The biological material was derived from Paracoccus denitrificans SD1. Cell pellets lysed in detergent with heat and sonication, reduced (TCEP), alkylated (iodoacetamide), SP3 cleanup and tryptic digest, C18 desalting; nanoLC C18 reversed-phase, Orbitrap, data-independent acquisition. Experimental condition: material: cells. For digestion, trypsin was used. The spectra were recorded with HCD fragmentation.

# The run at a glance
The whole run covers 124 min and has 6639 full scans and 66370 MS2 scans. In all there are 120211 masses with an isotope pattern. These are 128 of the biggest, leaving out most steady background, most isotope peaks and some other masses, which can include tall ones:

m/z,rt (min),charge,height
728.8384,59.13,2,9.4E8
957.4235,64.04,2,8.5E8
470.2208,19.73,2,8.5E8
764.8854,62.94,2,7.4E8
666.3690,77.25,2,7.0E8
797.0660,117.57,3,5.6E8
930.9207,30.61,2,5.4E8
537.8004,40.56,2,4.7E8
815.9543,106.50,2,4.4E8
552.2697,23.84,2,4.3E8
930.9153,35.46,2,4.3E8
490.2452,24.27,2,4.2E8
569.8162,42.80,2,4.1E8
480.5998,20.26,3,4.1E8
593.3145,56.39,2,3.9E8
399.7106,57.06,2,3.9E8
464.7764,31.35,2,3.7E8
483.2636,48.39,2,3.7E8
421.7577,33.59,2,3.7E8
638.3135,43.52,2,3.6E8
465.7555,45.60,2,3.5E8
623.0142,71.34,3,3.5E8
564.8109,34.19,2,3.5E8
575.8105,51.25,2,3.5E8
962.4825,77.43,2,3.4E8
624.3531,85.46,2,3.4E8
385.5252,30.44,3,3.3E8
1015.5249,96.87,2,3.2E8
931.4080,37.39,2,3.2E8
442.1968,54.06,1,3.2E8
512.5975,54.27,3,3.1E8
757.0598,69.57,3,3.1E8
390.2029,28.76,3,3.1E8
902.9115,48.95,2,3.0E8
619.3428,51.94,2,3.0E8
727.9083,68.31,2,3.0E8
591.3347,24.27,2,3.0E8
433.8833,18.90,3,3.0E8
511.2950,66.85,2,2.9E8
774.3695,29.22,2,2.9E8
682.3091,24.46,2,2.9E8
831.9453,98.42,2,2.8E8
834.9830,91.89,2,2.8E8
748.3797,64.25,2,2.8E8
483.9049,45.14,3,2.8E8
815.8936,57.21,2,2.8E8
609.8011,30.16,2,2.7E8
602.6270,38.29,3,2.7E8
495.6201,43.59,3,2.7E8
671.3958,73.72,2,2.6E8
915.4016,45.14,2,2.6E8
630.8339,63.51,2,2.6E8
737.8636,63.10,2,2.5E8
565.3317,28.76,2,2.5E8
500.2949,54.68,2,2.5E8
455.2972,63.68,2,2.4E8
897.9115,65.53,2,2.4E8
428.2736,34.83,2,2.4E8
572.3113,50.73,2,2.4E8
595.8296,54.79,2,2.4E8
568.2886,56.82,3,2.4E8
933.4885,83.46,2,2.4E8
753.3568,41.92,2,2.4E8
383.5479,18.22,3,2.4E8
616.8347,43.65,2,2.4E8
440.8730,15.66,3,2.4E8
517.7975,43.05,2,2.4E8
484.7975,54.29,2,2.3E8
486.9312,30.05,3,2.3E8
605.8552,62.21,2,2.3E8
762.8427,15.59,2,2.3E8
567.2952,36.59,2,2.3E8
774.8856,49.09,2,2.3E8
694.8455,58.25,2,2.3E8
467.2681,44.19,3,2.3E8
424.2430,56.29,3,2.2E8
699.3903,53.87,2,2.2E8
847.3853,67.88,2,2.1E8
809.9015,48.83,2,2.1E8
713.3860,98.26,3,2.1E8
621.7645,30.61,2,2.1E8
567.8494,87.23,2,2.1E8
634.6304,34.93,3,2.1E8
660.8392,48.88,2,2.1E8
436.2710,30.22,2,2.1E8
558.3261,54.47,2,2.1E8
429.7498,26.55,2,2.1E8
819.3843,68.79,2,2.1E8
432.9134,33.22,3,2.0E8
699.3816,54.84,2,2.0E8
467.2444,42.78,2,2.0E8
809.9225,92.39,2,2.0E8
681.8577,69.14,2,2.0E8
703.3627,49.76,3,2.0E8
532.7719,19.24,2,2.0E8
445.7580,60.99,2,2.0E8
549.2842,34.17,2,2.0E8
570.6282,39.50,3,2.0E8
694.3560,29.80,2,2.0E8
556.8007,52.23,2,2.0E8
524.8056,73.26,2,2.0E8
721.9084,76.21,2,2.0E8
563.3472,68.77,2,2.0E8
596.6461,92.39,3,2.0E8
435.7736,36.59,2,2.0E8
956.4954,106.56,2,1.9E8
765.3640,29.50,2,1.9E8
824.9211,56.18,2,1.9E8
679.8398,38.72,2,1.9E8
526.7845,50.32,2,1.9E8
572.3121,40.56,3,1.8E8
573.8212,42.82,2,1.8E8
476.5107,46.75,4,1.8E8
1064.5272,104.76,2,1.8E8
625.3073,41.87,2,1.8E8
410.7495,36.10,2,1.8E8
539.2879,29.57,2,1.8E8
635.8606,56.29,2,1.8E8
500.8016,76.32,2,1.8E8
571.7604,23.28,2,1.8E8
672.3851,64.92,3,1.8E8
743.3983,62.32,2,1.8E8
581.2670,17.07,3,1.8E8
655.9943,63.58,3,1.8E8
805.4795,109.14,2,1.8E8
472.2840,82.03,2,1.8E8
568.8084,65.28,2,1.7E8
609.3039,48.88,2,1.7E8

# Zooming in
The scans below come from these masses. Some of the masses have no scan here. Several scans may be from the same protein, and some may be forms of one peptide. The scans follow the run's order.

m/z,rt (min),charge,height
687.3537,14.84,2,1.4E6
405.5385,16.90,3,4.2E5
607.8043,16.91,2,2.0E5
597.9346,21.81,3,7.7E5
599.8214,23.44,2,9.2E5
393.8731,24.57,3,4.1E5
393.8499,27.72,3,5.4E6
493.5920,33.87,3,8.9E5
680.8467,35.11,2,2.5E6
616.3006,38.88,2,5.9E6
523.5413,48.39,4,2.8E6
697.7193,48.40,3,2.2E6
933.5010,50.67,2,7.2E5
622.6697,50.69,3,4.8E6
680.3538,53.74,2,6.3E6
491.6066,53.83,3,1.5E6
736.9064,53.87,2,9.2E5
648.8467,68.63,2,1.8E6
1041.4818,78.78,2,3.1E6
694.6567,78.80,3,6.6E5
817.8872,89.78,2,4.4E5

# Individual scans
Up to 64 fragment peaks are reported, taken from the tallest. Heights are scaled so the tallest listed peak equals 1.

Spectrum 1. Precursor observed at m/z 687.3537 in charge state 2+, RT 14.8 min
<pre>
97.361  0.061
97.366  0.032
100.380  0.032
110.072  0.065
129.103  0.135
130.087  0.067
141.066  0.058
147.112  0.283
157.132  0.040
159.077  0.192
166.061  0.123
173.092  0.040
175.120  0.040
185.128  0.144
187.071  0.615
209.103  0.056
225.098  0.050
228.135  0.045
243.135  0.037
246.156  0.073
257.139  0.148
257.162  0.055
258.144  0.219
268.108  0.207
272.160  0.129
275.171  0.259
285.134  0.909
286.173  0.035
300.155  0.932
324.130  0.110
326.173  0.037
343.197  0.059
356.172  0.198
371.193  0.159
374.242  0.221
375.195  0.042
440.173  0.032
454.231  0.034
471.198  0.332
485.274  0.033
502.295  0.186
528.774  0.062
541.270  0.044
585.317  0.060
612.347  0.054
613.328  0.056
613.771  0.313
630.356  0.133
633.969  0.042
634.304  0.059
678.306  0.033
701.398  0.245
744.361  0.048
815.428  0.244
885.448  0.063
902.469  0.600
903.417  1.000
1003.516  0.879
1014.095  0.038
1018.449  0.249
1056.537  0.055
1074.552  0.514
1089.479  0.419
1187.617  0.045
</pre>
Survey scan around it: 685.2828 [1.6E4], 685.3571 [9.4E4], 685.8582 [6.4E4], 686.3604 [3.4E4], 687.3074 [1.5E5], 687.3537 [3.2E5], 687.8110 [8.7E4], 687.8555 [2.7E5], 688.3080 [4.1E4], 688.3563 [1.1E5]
Best match: GELATSNAQQVQK
ID confidence: 99%
Protein: 3-keto-5-aminohexanoate cleavage protein (Pden_0471, A1AZ89)
Labelled peaks: y1+ at 147.11, y2+ at 275.17, y3+ at 374.24, y4+ at 502.30, y5+ at 630.36, y6+ at 701.40, y7+ at 815.43, y8+ at 902.47, y9+ at 1003.52, y10+ at 1074.55, b2+ at 187.07, b3+ at 300.16, b4+ at 371.19, y1-H2O+ at 129.10, y1-NH3+ at 130.09, y2-H2O+ at 257.16, y2-NH3+ at 258.14, y4-NH3+ at 485.27, y5-NH3+ at 613.33, y8-NH3+ at 885.45, y10-H2O+ at 1056.54, y10-H2O++ at 528.77, y11-H2O++ at 585.32, b5-H2O+ at 454.23, a2+ at 159.08, a3+ at 272.16, a4+ at 343.20, internal LA-CO at 157.13, internal AT at 173.09, internal LA at 185.13, internal QV at 228.14, internal EL at 243.14
Apparently also in the isolation window: FHADPSATGDEAR/2 at m/z 687.31, with y1+ at 175.12, y2+ at 246.16, b2+ at 285.13, b3+ at 356.17, b4+ at 471.20, y9+ at 903.42, y10+ at 1018.45, y11+ at 1089.48

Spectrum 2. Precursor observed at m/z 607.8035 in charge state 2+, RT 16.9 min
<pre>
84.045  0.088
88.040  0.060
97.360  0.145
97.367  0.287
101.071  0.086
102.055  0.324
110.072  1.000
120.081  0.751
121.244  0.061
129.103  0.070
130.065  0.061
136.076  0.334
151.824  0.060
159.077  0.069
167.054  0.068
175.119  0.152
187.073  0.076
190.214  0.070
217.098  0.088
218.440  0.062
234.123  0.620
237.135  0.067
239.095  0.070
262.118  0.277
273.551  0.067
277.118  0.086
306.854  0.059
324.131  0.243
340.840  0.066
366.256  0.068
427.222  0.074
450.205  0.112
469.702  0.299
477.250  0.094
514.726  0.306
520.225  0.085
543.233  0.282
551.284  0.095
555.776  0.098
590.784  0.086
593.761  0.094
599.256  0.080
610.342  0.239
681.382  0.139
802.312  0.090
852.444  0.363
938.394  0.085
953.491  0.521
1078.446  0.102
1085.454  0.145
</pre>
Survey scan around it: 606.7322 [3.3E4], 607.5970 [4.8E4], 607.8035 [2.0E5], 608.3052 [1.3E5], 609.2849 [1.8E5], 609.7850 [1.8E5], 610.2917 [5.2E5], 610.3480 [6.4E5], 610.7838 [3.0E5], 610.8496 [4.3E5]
Best match: NFTGNAGHQLR
ID confidence: 99%
Protein: histidine kinase (Pden_0311, A1AYT1)
Labelled peaks: y1+ at 175.12, y5+ at 610.34, y6+ at 681.38, y8+ at 852.44, y9+ at 953.49, y9++ at 477.25, b2+ at 262.12, a2+ at 234.12, internal TG at 159.08, immonium Q-NH3 at 84.05, immonium Q at 101.07, immonium H at 110.07, immonium F at 120.08

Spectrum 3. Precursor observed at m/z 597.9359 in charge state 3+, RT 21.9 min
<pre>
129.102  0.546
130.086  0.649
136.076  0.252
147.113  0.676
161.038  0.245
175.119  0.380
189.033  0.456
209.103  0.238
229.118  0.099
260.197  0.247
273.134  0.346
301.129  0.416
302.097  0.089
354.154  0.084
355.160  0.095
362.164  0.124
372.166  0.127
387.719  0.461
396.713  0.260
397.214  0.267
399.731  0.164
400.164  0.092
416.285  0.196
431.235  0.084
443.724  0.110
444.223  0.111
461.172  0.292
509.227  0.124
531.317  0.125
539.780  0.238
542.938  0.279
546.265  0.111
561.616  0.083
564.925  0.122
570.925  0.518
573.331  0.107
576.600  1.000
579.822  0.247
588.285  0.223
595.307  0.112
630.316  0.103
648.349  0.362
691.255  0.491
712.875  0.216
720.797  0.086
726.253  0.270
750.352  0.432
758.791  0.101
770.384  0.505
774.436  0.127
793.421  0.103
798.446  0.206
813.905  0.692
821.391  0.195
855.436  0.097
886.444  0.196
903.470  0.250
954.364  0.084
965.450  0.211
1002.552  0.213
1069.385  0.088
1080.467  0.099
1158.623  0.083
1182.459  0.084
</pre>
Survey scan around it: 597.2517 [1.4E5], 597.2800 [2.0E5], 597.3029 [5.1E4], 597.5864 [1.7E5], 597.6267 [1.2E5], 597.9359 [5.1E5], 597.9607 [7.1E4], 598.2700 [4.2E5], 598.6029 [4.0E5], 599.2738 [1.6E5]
Best match: not identified

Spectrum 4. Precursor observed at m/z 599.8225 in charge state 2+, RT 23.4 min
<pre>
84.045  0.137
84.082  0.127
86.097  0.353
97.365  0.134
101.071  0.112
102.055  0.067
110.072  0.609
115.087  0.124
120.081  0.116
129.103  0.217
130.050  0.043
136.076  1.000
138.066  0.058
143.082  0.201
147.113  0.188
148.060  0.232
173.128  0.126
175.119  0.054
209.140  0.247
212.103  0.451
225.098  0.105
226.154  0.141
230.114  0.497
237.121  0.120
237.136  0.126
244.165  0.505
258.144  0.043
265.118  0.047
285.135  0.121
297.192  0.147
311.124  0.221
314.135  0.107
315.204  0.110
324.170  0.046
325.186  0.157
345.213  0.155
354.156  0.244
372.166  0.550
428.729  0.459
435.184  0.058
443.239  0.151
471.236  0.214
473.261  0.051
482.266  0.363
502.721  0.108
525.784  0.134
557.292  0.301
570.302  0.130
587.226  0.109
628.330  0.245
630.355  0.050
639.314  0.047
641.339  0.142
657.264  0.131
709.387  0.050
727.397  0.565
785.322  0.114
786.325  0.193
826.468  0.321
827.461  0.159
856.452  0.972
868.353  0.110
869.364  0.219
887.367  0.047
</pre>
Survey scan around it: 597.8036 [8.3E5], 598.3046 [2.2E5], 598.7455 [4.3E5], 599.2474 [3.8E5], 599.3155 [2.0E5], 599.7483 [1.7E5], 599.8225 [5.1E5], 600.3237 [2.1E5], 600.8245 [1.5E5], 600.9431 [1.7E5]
Best match: FSHVVAPDTPK as its M+1 isotope
ID confidence: 90%
Labelled peaks: y1+ at 147.11, y2+ at 244.17, y3+ at 345.21, y5+ at 557.29, y6+ at 628.33, y7+ at 727.40, y8+ at 826.47, y9++ at 482.27, y10++ at 525.78, b3+ at 372.17, b4+ at 471.24, b5+ at 570.30, b6+ at 641.34, y1-H2O+ at 129.10, y2-H2O+ at 226.15, y7-H2O+ at 709.39, y9-H2O++ at 473.26, b3-H2O+ at 354.16, a4+ at 443.24, internal PDT at 314.14, immonium K-NH3 at 84.08, immonium H at 110.07, immonium F at 120.08

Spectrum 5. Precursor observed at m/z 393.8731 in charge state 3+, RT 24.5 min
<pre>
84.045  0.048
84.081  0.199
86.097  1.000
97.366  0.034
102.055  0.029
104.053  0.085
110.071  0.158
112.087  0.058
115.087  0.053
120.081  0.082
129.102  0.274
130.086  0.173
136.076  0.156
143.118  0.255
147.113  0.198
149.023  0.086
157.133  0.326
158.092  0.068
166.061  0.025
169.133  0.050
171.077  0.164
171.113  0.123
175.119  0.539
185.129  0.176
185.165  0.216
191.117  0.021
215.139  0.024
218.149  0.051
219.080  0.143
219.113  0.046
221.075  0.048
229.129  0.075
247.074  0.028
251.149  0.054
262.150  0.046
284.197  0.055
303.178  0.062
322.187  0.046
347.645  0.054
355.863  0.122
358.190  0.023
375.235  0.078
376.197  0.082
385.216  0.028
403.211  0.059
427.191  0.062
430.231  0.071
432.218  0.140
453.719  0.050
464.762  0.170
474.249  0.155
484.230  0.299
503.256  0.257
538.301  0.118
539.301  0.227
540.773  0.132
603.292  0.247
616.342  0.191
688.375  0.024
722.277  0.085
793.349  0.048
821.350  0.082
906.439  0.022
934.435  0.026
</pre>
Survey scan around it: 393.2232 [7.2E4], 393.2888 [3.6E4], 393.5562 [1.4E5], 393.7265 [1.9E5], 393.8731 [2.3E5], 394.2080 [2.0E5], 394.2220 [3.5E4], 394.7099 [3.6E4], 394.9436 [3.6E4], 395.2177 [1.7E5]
Best match: no confident match
Some peaks fit a peptide that may have been co-isolated: GLLAEGAR/2 at m/z 393.73, with b2+ at 171.11, y1+ at 175.12, b3+ at 284.20, y3+ at 303.18, y4+ at 432.22, y5+ at 503.26, y6+ at 616.34

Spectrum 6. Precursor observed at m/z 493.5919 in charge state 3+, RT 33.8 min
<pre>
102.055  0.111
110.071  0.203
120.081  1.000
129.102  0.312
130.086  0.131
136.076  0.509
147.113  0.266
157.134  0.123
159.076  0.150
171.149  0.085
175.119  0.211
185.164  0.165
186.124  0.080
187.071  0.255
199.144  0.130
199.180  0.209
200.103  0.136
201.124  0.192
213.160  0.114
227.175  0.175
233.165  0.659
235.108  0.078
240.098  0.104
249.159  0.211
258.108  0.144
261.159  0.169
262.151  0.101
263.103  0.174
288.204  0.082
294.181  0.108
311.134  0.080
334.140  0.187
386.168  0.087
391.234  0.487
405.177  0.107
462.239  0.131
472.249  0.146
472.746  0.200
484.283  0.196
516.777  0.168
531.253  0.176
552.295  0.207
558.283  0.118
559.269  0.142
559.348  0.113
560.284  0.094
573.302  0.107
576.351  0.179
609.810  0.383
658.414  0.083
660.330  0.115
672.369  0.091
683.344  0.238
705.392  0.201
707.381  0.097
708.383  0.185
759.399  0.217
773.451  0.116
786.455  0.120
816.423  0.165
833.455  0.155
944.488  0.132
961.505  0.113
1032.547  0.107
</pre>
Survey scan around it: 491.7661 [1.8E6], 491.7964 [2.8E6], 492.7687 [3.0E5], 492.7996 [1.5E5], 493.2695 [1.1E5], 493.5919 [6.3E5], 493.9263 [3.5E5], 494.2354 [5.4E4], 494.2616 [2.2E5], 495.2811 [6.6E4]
Best match: not identified

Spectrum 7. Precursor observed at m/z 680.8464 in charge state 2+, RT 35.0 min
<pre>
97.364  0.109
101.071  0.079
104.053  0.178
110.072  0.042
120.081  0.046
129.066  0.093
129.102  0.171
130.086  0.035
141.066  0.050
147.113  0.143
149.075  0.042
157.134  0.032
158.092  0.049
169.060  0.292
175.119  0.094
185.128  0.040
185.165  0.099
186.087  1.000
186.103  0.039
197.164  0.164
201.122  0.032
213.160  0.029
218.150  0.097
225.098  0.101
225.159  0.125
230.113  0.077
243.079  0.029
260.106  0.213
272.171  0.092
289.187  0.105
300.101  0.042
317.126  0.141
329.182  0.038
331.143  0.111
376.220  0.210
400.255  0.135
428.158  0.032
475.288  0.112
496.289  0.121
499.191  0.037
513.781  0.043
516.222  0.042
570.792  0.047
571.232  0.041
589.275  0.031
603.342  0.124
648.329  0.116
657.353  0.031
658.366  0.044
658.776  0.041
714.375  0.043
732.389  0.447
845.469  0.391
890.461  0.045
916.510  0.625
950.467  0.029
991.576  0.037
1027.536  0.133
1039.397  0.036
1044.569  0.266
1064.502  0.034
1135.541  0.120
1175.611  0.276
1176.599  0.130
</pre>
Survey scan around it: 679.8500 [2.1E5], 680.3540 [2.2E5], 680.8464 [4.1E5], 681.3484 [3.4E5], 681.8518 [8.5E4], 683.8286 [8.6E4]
Best match: GQMQAIEQVSAAK
ID confidence: 99%
Protein: Lipoprotein, putative (Pden_3084, A1B6M1)
Labelled peaks: y1+ at 147.11, y2+ at 218.15, y3+ at 289.19, y4+ at 376.22, y5+ at 475.29, y6+ at 603.34, y7+ at 732.39, y8+ at 845.47, y9+ at 916.51, y10+ at 1044.57, y11+ at 1175.61, b2+ at 186.09, b3+ at 317.13, b5+ at 516.22, y1-H2O+ at 129.10, y1-NH3+ at 130.09, y2-NH3+ at 201.12, y7-H2O+ at 714.38, y10-NH3+ at 1027.54, y10-H2O++ at 513.78, b2-NH3+ at 169.06, b3-NH3+ at 300.10, b4-NH3+ at 428.16, a2+ at 158.09, internal AI-CO at 157.13, internal AI at 185.13, internal SAA at 230.11, internal QM at 260.11, internal VSAA at 329.18, internal MQA at 331.14, immonium Q at 101.07, immonium M at 104.05

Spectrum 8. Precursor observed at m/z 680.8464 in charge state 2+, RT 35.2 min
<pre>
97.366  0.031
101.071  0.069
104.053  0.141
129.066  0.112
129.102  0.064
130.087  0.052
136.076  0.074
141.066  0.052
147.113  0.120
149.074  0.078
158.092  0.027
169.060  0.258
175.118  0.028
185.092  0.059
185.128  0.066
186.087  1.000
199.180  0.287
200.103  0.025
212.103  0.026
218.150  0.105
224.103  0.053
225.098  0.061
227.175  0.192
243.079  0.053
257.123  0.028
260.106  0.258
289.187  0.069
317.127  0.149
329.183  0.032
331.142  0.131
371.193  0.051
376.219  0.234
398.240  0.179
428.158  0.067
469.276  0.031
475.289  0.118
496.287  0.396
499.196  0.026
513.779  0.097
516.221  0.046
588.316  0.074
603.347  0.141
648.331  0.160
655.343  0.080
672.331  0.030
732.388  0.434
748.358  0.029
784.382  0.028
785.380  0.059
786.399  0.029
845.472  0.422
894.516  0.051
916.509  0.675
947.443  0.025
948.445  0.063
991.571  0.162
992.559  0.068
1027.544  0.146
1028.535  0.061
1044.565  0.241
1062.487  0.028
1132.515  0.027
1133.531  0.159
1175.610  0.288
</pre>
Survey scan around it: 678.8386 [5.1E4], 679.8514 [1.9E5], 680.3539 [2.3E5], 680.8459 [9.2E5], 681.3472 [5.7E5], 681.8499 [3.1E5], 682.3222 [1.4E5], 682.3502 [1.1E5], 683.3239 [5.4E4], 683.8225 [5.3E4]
The same precursor as scan 7 and at about the same time. Shared peaks include that scan's y4+, y5+, y6+, y7+, y8+, y9+, y10+ and y11+.
Best match: GQMQAIEQVSAAK
ID confidence: 99%
Protein: Lipoprotein, putative (Pden_3084, A1B6M1)
Labelled peaks: y1+ at 147.11, y2+ at 218.15, y3+ at 289.19, y4+ at 376.22, y5+ at 475.29, y6+ at 603.35, y7+ at 732.39, y8+ at 845.47, y9+ at 916.51, y10+ at 1044.57, y11+ at 1175.61, b2+ at 186.09, b3+ at 317.13, b5+ at 516.22, y1-H2O+ at 129.10, y1-NH3+ at 130.09, y10-NH3+ at 1027.54, y10-H2O++ at 513.78, b2-NH3+ at 169.06, b4-NH3+ at 428.16, b5-NH3+ at 499.20, a2+ at 158.09, parent-NH3++ at 672.33, internal AI at 185.13, internal QA at 200.10, internal QM at 260.11, internal VSAA at 329.18, internal MQA at 331.14, internal IEQ at 371.19, immonium Q at 101.07, immonium M at 104.05

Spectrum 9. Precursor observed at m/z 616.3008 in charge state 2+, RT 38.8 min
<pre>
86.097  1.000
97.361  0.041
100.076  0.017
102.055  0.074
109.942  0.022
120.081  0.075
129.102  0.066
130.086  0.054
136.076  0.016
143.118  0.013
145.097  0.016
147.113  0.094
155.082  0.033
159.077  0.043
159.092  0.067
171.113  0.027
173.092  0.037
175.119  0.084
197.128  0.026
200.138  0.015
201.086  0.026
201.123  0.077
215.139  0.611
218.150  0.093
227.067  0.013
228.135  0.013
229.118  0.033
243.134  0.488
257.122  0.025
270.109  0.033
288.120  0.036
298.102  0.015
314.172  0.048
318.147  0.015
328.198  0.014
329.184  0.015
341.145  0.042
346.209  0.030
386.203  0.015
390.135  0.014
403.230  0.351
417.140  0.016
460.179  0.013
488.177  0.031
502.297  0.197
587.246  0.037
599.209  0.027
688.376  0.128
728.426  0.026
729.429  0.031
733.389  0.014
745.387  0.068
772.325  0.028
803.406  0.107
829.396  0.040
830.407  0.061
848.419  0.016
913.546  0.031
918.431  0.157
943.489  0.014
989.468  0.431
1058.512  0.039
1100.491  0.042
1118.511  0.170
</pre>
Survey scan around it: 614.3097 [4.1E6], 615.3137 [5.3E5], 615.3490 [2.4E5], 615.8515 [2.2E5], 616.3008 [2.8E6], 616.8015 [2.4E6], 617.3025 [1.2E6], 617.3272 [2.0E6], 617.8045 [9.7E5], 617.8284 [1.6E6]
Best match: IEADDWVGQAK
ID confidence: 99%
Protein: Uncharacterized 22.9 kDa protein in nqo2 3'region (P29908)
Labelled peaks: y1+ at 147.11, y2+ at 218.15, y3+ at 346.21, y4+ at 403.23, y5+ at 502.30, y6+ at 688.38, y7+ at 803.41, y8+ at 918.43, y9+ at 989.47, y10+ at 1118.51, b2+ at 243.13, b3+ at 314.17, y1-H2O+ at 129.10, y1-NH3+ at 130.09, y2-H2O+ at 200.14, y2-NH3+ at 201.12, y3-H2O+ at 328.20, y3-NH3+ at 329.18, y4-NH3+ at 386.20, y10-H2O+ at 1100.49, a2+ at 215.14, internal EA-CO at 173.09, internal EA at 201.09, internal GQA at 257.12, internal DDW at 417.14, internal ADDW at 488.18, immonium L/I at 86.10, immonium E at 102.06, immonium W at 159.09

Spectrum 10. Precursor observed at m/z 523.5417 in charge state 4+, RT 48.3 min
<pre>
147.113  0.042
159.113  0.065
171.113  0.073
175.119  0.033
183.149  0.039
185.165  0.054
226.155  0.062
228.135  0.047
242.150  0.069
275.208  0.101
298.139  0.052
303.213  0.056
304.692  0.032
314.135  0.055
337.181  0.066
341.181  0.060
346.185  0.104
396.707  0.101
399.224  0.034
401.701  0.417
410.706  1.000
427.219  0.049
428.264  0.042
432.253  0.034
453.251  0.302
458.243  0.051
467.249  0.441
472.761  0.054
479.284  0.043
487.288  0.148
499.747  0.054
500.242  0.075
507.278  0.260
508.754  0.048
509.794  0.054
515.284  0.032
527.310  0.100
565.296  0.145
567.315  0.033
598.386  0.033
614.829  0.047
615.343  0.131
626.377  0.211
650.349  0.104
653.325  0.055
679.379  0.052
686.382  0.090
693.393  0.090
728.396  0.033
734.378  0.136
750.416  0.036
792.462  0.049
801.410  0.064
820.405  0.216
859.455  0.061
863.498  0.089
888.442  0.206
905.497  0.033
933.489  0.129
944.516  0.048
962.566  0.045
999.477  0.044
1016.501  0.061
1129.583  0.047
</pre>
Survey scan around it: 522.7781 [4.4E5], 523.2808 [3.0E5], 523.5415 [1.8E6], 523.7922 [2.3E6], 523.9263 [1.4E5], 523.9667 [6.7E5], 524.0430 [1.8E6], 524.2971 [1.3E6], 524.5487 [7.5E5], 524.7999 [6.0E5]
Best match: PKPAELGVAVLQSDAGAPDKK
ID confidence: 99%
Protein: Uncharacterized 26.9 kDa protein in nqo8 5'region (P29910)
Labelled peaks: y1+ at 147.11, y2+ at 275.21, y4+ at 487.29, y6+ at 615.34, y7+ at 686.38, y8+ at 801.41, y9+ at 888.44, y10+ at 1016.50, y10++ at 508.75, y11+ at 1129.58, y11++ at 565.30, y12++ at 614.83, y13++ at 650.35, y15++ at 728.40, b2+ at 226.16, b7+ at 693.39, b8+ at 792.46, b9+ at 863.50, b9++ at 432.25, b10+ at 962.57, y10-NH3+ at 999.48, y10-H2O++ at 499.75, y10-NH3++ at 500.24, internal GVA at 228.14, internal PAE at 298.14, internal PDK at 341.18, internal ELGV at 399.22, internal PAELGV at 567.32

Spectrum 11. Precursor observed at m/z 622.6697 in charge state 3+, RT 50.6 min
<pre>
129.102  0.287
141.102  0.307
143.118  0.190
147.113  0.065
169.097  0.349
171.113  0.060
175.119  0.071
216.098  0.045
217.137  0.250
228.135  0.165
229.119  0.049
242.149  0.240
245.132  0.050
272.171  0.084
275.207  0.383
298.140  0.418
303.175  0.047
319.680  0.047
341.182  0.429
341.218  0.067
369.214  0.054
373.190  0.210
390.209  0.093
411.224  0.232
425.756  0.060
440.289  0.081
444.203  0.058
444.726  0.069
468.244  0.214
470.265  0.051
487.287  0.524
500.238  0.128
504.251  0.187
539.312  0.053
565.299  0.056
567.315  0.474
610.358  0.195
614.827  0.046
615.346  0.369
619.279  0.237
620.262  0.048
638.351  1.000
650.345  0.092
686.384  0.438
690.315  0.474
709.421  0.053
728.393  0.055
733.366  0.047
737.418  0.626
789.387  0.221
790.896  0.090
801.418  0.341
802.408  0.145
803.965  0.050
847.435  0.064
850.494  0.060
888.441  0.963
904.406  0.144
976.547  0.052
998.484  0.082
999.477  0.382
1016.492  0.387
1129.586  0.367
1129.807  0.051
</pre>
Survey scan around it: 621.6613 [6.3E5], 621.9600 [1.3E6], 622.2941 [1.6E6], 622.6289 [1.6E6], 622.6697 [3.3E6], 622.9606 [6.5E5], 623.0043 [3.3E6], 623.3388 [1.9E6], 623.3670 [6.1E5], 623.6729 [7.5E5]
Relative to scan 10, this peptide measures about 225.15 Da lighter. Shared peaks include scan 10's y8+, y9+, y10+, y11+, y11++, y12++, y13++ and y15++. Moved by the same mass: that scan's b7+ to 468.24 (b5+ here), b8+ to 567.32 (b6+ here), b9+ to 638.35 (b7+ here), b10+ to 737.42 (b8+ here).
Best match: PAELGVAVLQSDAGAPDKK
ID confidence: 99%
Protein: Uncharacterized 26.9 kDa protein in nqo8 5'region (P29910)
Labelled peaks: y1+ at 147.11, y2+ at 275.21, y4+ at 487.29, y6+ at 615.35, y7+ at 686.38, y8+ at 801.42, y9+ at 888.44, y9++ at 444.73, y10+ at 1016.49, y11+ at 1129.59, y11++ at 565.30, y12++ at 614.83, y13++ at 650.35, y15++ at 728.39, b2+ at 169.10, b3+ at 298.14, b4+ at 411.22, b5+ at 468.24, b6+ at 567.32, b7+ at 638.35, b8+ at 737.42, b9+ at 850.49, y1-H2O+ at 129.10, y4-NH3+ at 470.27, y10-H2O+ at 998.48, y10-NH3+ at 999.48, y10-NH3++ at 500.24, a2+ at 141.10, a7+ at 610.36, a8+ at 709.42, internal LG-CO at 143.12, internal LG at 171.11, internal QS at 216.10, internal GVA at 228.14, internal LQ at 242.15, internal PDK at 341.18, internal VLQ at 341.22

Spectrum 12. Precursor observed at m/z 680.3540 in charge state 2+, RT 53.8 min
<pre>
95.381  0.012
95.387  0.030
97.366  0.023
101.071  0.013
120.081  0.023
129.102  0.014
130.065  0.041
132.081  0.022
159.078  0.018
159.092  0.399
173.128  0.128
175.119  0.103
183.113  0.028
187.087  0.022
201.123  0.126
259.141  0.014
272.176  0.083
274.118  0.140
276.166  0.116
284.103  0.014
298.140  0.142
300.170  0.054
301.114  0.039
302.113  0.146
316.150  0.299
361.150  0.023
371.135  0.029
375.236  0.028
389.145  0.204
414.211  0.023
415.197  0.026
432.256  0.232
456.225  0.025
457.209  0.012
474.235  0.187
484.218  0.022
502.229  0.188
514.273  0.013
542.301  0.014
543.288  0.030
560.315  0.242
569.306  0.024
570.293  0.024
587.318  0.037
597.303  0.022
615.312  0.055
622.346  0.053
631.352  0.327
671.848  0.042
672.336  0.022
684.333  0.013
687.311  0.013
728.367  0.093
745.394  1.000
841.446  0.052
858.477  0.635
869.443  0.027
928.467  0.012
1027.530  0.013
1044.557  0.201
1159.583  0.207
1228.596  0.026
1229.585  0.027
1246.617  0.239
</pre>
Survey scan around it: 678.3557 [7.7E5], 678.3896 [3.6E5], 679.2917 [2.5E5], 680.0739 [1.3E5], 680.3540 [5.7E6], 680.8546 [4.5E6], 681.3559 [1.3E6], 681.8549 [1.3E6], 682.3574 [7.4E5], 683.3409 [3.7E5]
Best match: ISDWLNAQGVTR
ID confidence: 99%
Protein: Uncharacterized 22.9 kDa protein in nqo2 3'region (P29908)
Labelled peaks: y1+ at 175.12, y2+ at 276.17, y3+ at 375.24, y4+ at 432.26, y5+ at 560.32, y6+ at 631.35, y7+ at 745.39, y8+ at 858.48, y9+ at 1044.56, y10+ at 1159.58, y11+ at 1246.62, b2+ at 201.12, b3+ at 316.15, b4+ at 502.23, b5+ at 615.31, y2-NH3+ at 259.14, y5-H2O+ at 542.30, y5-NH3+ at 543.29, y7-NH3+ at 728.37, y8-NH3+ at 841.45, y9-NH3+ at 1027.53, y9-NH3++ at 514.27, y11-H2O+ at 1228.60, y11-NH3+ at 1229.59, b2-H2O+ at 183.11, b3-H2O+ at 298.14, b4-H2O+ at 484.22, b5-H2O+ at 597.30, a2+ at 173.13, a4+ at 474.24, a5+ at 587.32, internal WL-CO at 272.18, internal DW-CO at 274.12, internal WL at 300.17, internal DW at 302.11, internal SDW-H2O at 371.14, internal SDW at 389.15, internal WLN at 414.21, internal DWL at 415.20, immonium Q at 101.07, immonium W at 159.09

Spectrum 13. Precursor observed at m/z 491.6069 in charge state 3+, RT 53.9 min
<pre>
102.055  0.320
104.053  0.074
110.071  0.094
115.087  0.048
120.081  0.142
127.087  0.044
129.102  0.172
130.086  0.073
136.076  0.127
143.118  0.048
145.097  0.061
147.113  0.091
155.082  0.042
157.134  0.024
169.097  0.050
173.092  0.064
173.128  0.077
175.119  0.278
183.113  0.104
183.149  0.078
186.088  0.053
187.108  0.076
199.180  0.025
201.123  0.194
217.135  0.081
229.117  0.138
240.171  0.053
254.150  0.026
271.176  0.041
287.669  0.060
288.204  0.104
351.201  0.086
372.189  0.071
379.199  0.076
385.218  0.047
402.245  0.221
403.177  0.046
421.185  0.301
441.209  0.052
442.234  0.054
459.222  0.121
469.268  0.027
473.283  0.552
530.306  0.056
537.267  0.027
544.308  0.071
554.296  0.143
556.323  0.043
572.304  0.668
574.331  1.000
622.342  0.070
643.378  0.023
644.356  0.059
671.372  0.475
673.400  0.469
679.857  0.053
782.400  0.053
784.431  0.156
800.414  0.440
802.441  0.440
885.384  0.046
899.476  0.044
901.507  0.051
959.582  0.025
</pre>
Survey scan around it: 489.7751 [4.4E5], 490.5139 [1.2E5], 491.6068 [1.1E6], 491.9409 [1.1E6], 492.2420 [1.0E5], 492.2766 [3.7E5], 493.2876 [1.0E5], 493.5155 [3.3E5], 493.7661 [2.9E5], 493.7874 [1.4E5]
Best match: KGADSLVEVTANLR
ID confidence: 99%
Protein: Uncharacterized 26.9 kDa protein in nqo8 5'region (P29910)
Labelled peaks: y1+ at 175.12, y2+ at 288.20, y3+ at 402.25, y4+ at 473.28, y5+ at 574.33, y5++ at 287.67, y6+ at 673.40, y7+ at 802.44, y8+ at 901.51, b4+ at 372.19, b5+ at 459.22, b6+ at 572.30, b7+ at 671.37, b8+ at 800.41, b9+ at 899.48, y2-NH3+ at 271.18, y3-NH3+ at 385.22, y5-H2O+ at 556.32, y7-H2O+ at 784.43, b2-NH3+ at 169.10, b3-H2O++ at 120.08, b5-H2O+ at 441.21, b6-H2O+ at 554.30, b8-H2O+ at 782.40, a6+ at 544.31, a7+ at 643.38, internal TA-CO at 145.10, internal TA-H2O at 155.08, internal TA at 173.09, internal SL-CO at 173.13, internal SL-H2O at 183.11, internal AN at 186.09, internal SL at 201.12, internal VE at 229.12, immonium E at 102.06

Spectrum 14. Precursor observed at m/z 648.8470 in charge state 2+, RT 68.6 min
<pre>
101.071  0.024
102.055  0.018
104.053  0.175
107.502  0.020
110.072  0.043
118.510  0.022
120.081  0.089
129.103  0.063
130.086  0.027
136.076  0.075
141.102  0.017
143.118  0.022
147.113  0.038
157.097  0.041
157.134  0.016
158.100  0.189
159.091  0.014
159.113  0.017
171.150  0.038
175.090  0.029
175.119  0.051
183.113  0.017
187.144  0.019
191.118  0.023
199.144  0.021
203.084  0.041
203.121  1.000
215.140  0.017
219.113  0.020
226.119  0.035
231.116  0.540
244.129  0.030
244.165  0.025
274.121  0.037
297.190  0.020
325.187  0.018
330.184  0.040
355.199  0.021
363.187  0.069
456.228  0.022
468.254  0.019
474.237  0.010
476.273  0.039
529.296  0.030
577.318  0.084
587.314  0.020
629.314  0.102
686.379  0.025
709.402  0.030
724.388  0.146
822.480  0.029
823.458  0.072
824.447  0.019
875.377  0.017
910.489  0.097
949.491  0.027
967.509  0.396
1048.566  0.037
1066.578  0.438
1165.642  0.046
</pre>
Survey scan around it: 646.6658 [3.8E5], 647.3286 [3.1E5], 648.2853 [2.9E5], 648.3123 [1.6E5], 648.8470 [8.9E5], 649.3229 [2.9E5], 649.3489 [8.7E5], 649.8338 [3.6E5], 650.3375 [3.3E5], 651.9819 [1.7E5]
Best match: MVVGSVFTLSEK
ID confidence: 99%
Protein: Uncharacterized 26.9 kDa protein in nqo8 5'region (P29910)
Labelled peaks: y1+ at 147.11, y3+ at 363.19, y4+ at 476.27, y5+ at 577.32, y6+ at 724.39, y7+ at 823.46, y8+ at 910.49, y9+ at 967.51, y10+ at 1066.58, y11+ at 1165.64, b2+ at 231.12, b3+ at 330.18, b5+ at 474.24, y1-H2O+ at 129.10, y1-NH3+ at 130.09, y9-H2O+ at 949.49, y10-H2O+ at 1048.57, b5-H2O+ at 456.23, a2+ at 203.12, internal VG at 157.10, internal VV-CO at 171.15, internal TL-CO at 187.14, internal VV at 199.14, internal TL at 215.14, internal VGS-H2O at 226.12, internal VGS at 244.13, immonium E at 102.06, immonium M at 104.05, immonium F at 120.08

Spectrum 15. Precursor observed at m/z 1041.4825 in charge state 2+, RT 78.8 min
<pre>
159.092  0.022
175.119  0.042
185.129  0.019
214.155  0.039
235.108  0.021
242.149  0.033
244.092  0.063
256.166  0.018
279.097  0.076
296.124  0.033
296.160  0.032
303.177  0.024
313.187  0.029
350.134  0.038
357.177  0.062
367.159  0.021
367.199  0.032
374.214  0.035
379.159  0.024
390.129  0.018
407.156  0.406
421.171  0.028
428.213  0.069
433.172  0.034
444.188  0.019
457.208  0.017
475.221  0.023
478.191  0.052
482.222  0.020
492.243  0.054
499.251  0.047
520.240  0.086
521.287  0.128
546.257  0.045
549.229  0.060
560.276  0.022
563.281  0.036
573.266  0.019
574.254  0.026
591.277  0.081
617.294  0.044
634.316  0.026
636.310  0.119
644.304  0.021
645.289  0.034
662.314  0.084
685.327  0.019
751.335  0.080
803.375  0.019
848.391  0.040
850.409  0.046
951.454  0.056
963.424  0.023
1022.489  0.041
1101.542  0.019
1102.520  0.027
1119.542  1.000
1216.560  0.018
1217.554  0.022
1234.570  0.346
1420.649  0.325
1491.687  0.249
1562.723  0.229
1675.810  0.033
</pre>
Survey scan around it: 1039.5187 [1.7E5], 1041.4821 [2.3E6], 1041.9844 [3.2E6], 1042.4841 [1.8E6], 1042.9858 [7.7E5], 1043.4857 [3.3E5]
Best match: YDQIAAWDPATVDDFAQR
ID confidence: 99%
Protein: Uncharacterized 22.9 kDa protein in nqo2 3'region (P29908)
Labelled peaks: y1+ at 175.12, y2+ at 303.18, y3+ at 374.21, y4+ at 521.29, y5+ at 636.31, y6+ at 751.34, y7+ at 850.41, y8+ at 951.45, y9+ at 1022.49, y10+ at 1119.54, y10++ at 560.28, y11+ at 1234.57, y12+ at 1420.65, y13+ at 1491.69, y14+ at 1562.72, y15+ at 1675.81, b2+ at 279.10, b3+ at 407.16, b4+ at 520.24, b5+ at 591.28, b6+ at 662.31, b7+ at 848.39, b8+ at 963.42, y10-H2O+ at 1101.54, y10-NH3+ at 1102.52, y11-H2O+ at 1216.56, y11-NH3+ at 1217.55, b3-NH3+ at 390.13, b5-H2O+ at 573.27, b5-NH3+ at 574.25, b6-H2O+ at 644.30, b6-NH3+ at 645.29, a3+ at 379.16, a4+ at 492.24, a5+ at 563.28, a6+ at 634.32, internal IA at 185.13, internal QI-CO at 214.16, internal QI at 242.15, internal DQ at 244.09, internal IAA at 256.17, internal QIA at 313.19, internal DQI at 357.18, internal DQIA at 428.21, internal AAWD at 444.19, immonium W at 159.09

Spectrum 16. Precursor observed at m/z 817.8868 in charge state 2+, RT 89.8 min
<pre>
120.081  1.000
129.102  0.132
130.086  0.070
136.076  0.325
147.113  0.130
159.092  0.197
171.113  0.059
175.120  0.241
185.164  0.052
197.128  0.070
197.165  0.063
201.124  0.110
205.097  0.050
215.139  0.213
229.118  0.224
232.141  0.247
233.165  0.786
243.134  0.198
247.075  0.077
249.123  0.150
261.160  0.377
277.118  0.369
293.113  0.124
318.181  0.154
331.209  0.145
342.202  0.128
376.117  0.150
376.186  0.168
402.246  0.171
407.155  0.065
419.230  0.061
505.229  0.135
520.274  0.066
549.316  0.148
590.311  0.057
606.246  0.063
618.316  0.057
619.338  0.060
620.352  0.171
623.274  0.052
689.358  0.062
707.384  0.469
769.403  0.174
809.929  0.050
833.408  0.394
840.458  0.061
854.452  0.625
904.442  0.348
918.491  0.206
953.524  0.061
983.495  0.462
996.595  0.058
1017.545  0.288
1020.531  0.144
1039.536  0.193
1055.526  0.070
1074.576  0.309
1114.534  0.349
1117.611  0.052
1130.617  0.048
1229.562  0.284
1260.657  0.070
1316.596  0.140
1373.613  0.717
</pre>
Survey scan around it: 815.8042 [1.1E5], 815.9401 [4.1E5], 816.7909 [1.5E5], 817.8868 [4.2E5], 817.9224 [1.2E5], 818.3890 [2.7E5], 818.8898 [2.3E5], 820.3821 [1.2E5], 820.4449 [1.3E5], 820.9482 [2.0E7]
Best match: LFGSDMEFSAFAVGR as its M+1 isotope
ID confidence: 99%
Protein: 3-keto-5-aminohexanoate cleavage protein (Pden_0471, A1AZ89)
Labelled peaks: y1+ at 175.12, y2+ at 232.14, y3+ at 331.21, y4+ at 402.25, y5+ at 549.32, y6+ at 620.35, y7+ at 707.38, y8+ at 854.45, y9+ at 983.50, y10+ at 1114.53, y11+ at 1229.56, y12+ at 1316.60, y13+ at 1373.61, b2+ at 261.16, b3+ at 318.18, a2+ at 233.17, internal AV at 171.11, internal FG at 205.10, internal DM at 247.08, internal EF-CO at 249.12, internal EF at 277.12, internal DME at 376.12, internal FGSD at 407.16, immonium F at 120.08

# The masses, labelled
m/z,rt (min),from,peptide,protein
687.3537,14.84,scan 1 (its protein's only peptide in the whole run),GELATSNAQQVQK,3-keto-5-aminohexanoate cleavage protein (A1AZ89) (rests on one peptide)
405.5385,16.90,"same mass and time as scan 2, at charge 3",NFTGNAGHQLR,histidine kinase (A1AYT1)
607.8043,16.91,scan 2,NFTGNAGHQLR,histidine kinase (A1AYT1)
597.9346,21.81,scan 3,not assigned,-
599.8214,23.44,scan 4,FSHVVAPDTPK as its M+1 isotope,-
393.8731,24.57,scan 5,not assigned,-
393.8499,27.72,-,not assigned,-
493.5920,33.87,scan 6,not assigned,-
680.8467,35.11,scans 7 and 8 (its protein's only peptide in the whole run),GQMQAIEQVSAAK,"Lipoprotein, putative (A1B6M1) (rests on one peptide)"
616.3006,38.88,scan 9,IEADDWVGQAK,Uncharacterized 22.9 kDa protein in nqo2 3'region (P29908)
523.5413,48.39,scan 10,PKPAELGVAVLQSDAGAPDKK,Uncharacterized 26.9 kDa protein in nqo8 5'region (P29910)
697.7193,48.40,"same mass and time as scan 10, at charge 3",PKPAELGVAVLQSDAGAPDKK,Uncharacterized 26.9 kDa protein in nqo8 5'region (P29910)
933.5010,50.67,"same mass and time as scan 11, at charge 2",PAELGVAVLQSDAGAPDKK,Uncharacterized 26.9 kDa protein in nqo8 5'region (P29910)
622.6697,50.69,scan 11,PAELGVAVLQSDAGAPDKK,Uncharacterized 26.9 kDa protein in nqo8 5'region (P29910)
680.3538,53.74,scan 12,ISDWLNAQGVTR,Uncharacterized 22.9 kDa protein in nqo2 3'region (P29908)
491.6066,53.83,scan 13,KGADSLVEVTANLR,Uncharacterized 26.9 kDa protein in nqo8 5'region (P29910)
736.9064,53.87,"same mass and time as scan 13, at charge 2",KGADSLVEVTANLR,Uncharacterized 26.9 kDa protein in nqo8 5'region (P29910)
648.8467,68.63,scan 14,MVVGSVFTLSEK,Uncharacterized 26.9 kDa protein in nqo8 5'region (P29910)
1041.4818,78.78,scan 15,YDQIAAWDPATVDDFAQR,Uncharacterized 22.9 kDa protein in nqo2 3'region (P29908)
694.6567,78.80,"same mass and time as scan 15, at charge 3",YDQIAAWDPATVDDFAQR,Uncharacterized 22.9 kDa protein in nqo2 3'region (P29908)
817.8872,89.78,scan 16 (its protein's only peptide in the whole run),LFGSDMEFSAFAVGR as its M+1 isotope,3-keto-5-aminohexanoate cleavage protein (A1AZ89) (rests on one peptide)

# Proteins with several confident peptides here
- Scans 1 and 16: 2 peptides of 3-keto-5-aminohexanoate cleavage protein (Pden_0471, A1AZ89). These scans cover residues 222-236 and 265-277 of its 309 residues.
- Scans 9, 12 and 15: 3 peptides of Uncharacterized 22.9 kDa protein in nqo2 3'region (P29908). These scans cover residues 147-176 and 184-194 of its 214 residues.
- Scans 10, 11, 13 and 14: 4 peptides of Uncharacterized 26.9 kDa protein in nqo8 5'region (P29910). These scans cover residues 30-50, 164-177 and 219-230 of its 255 residues.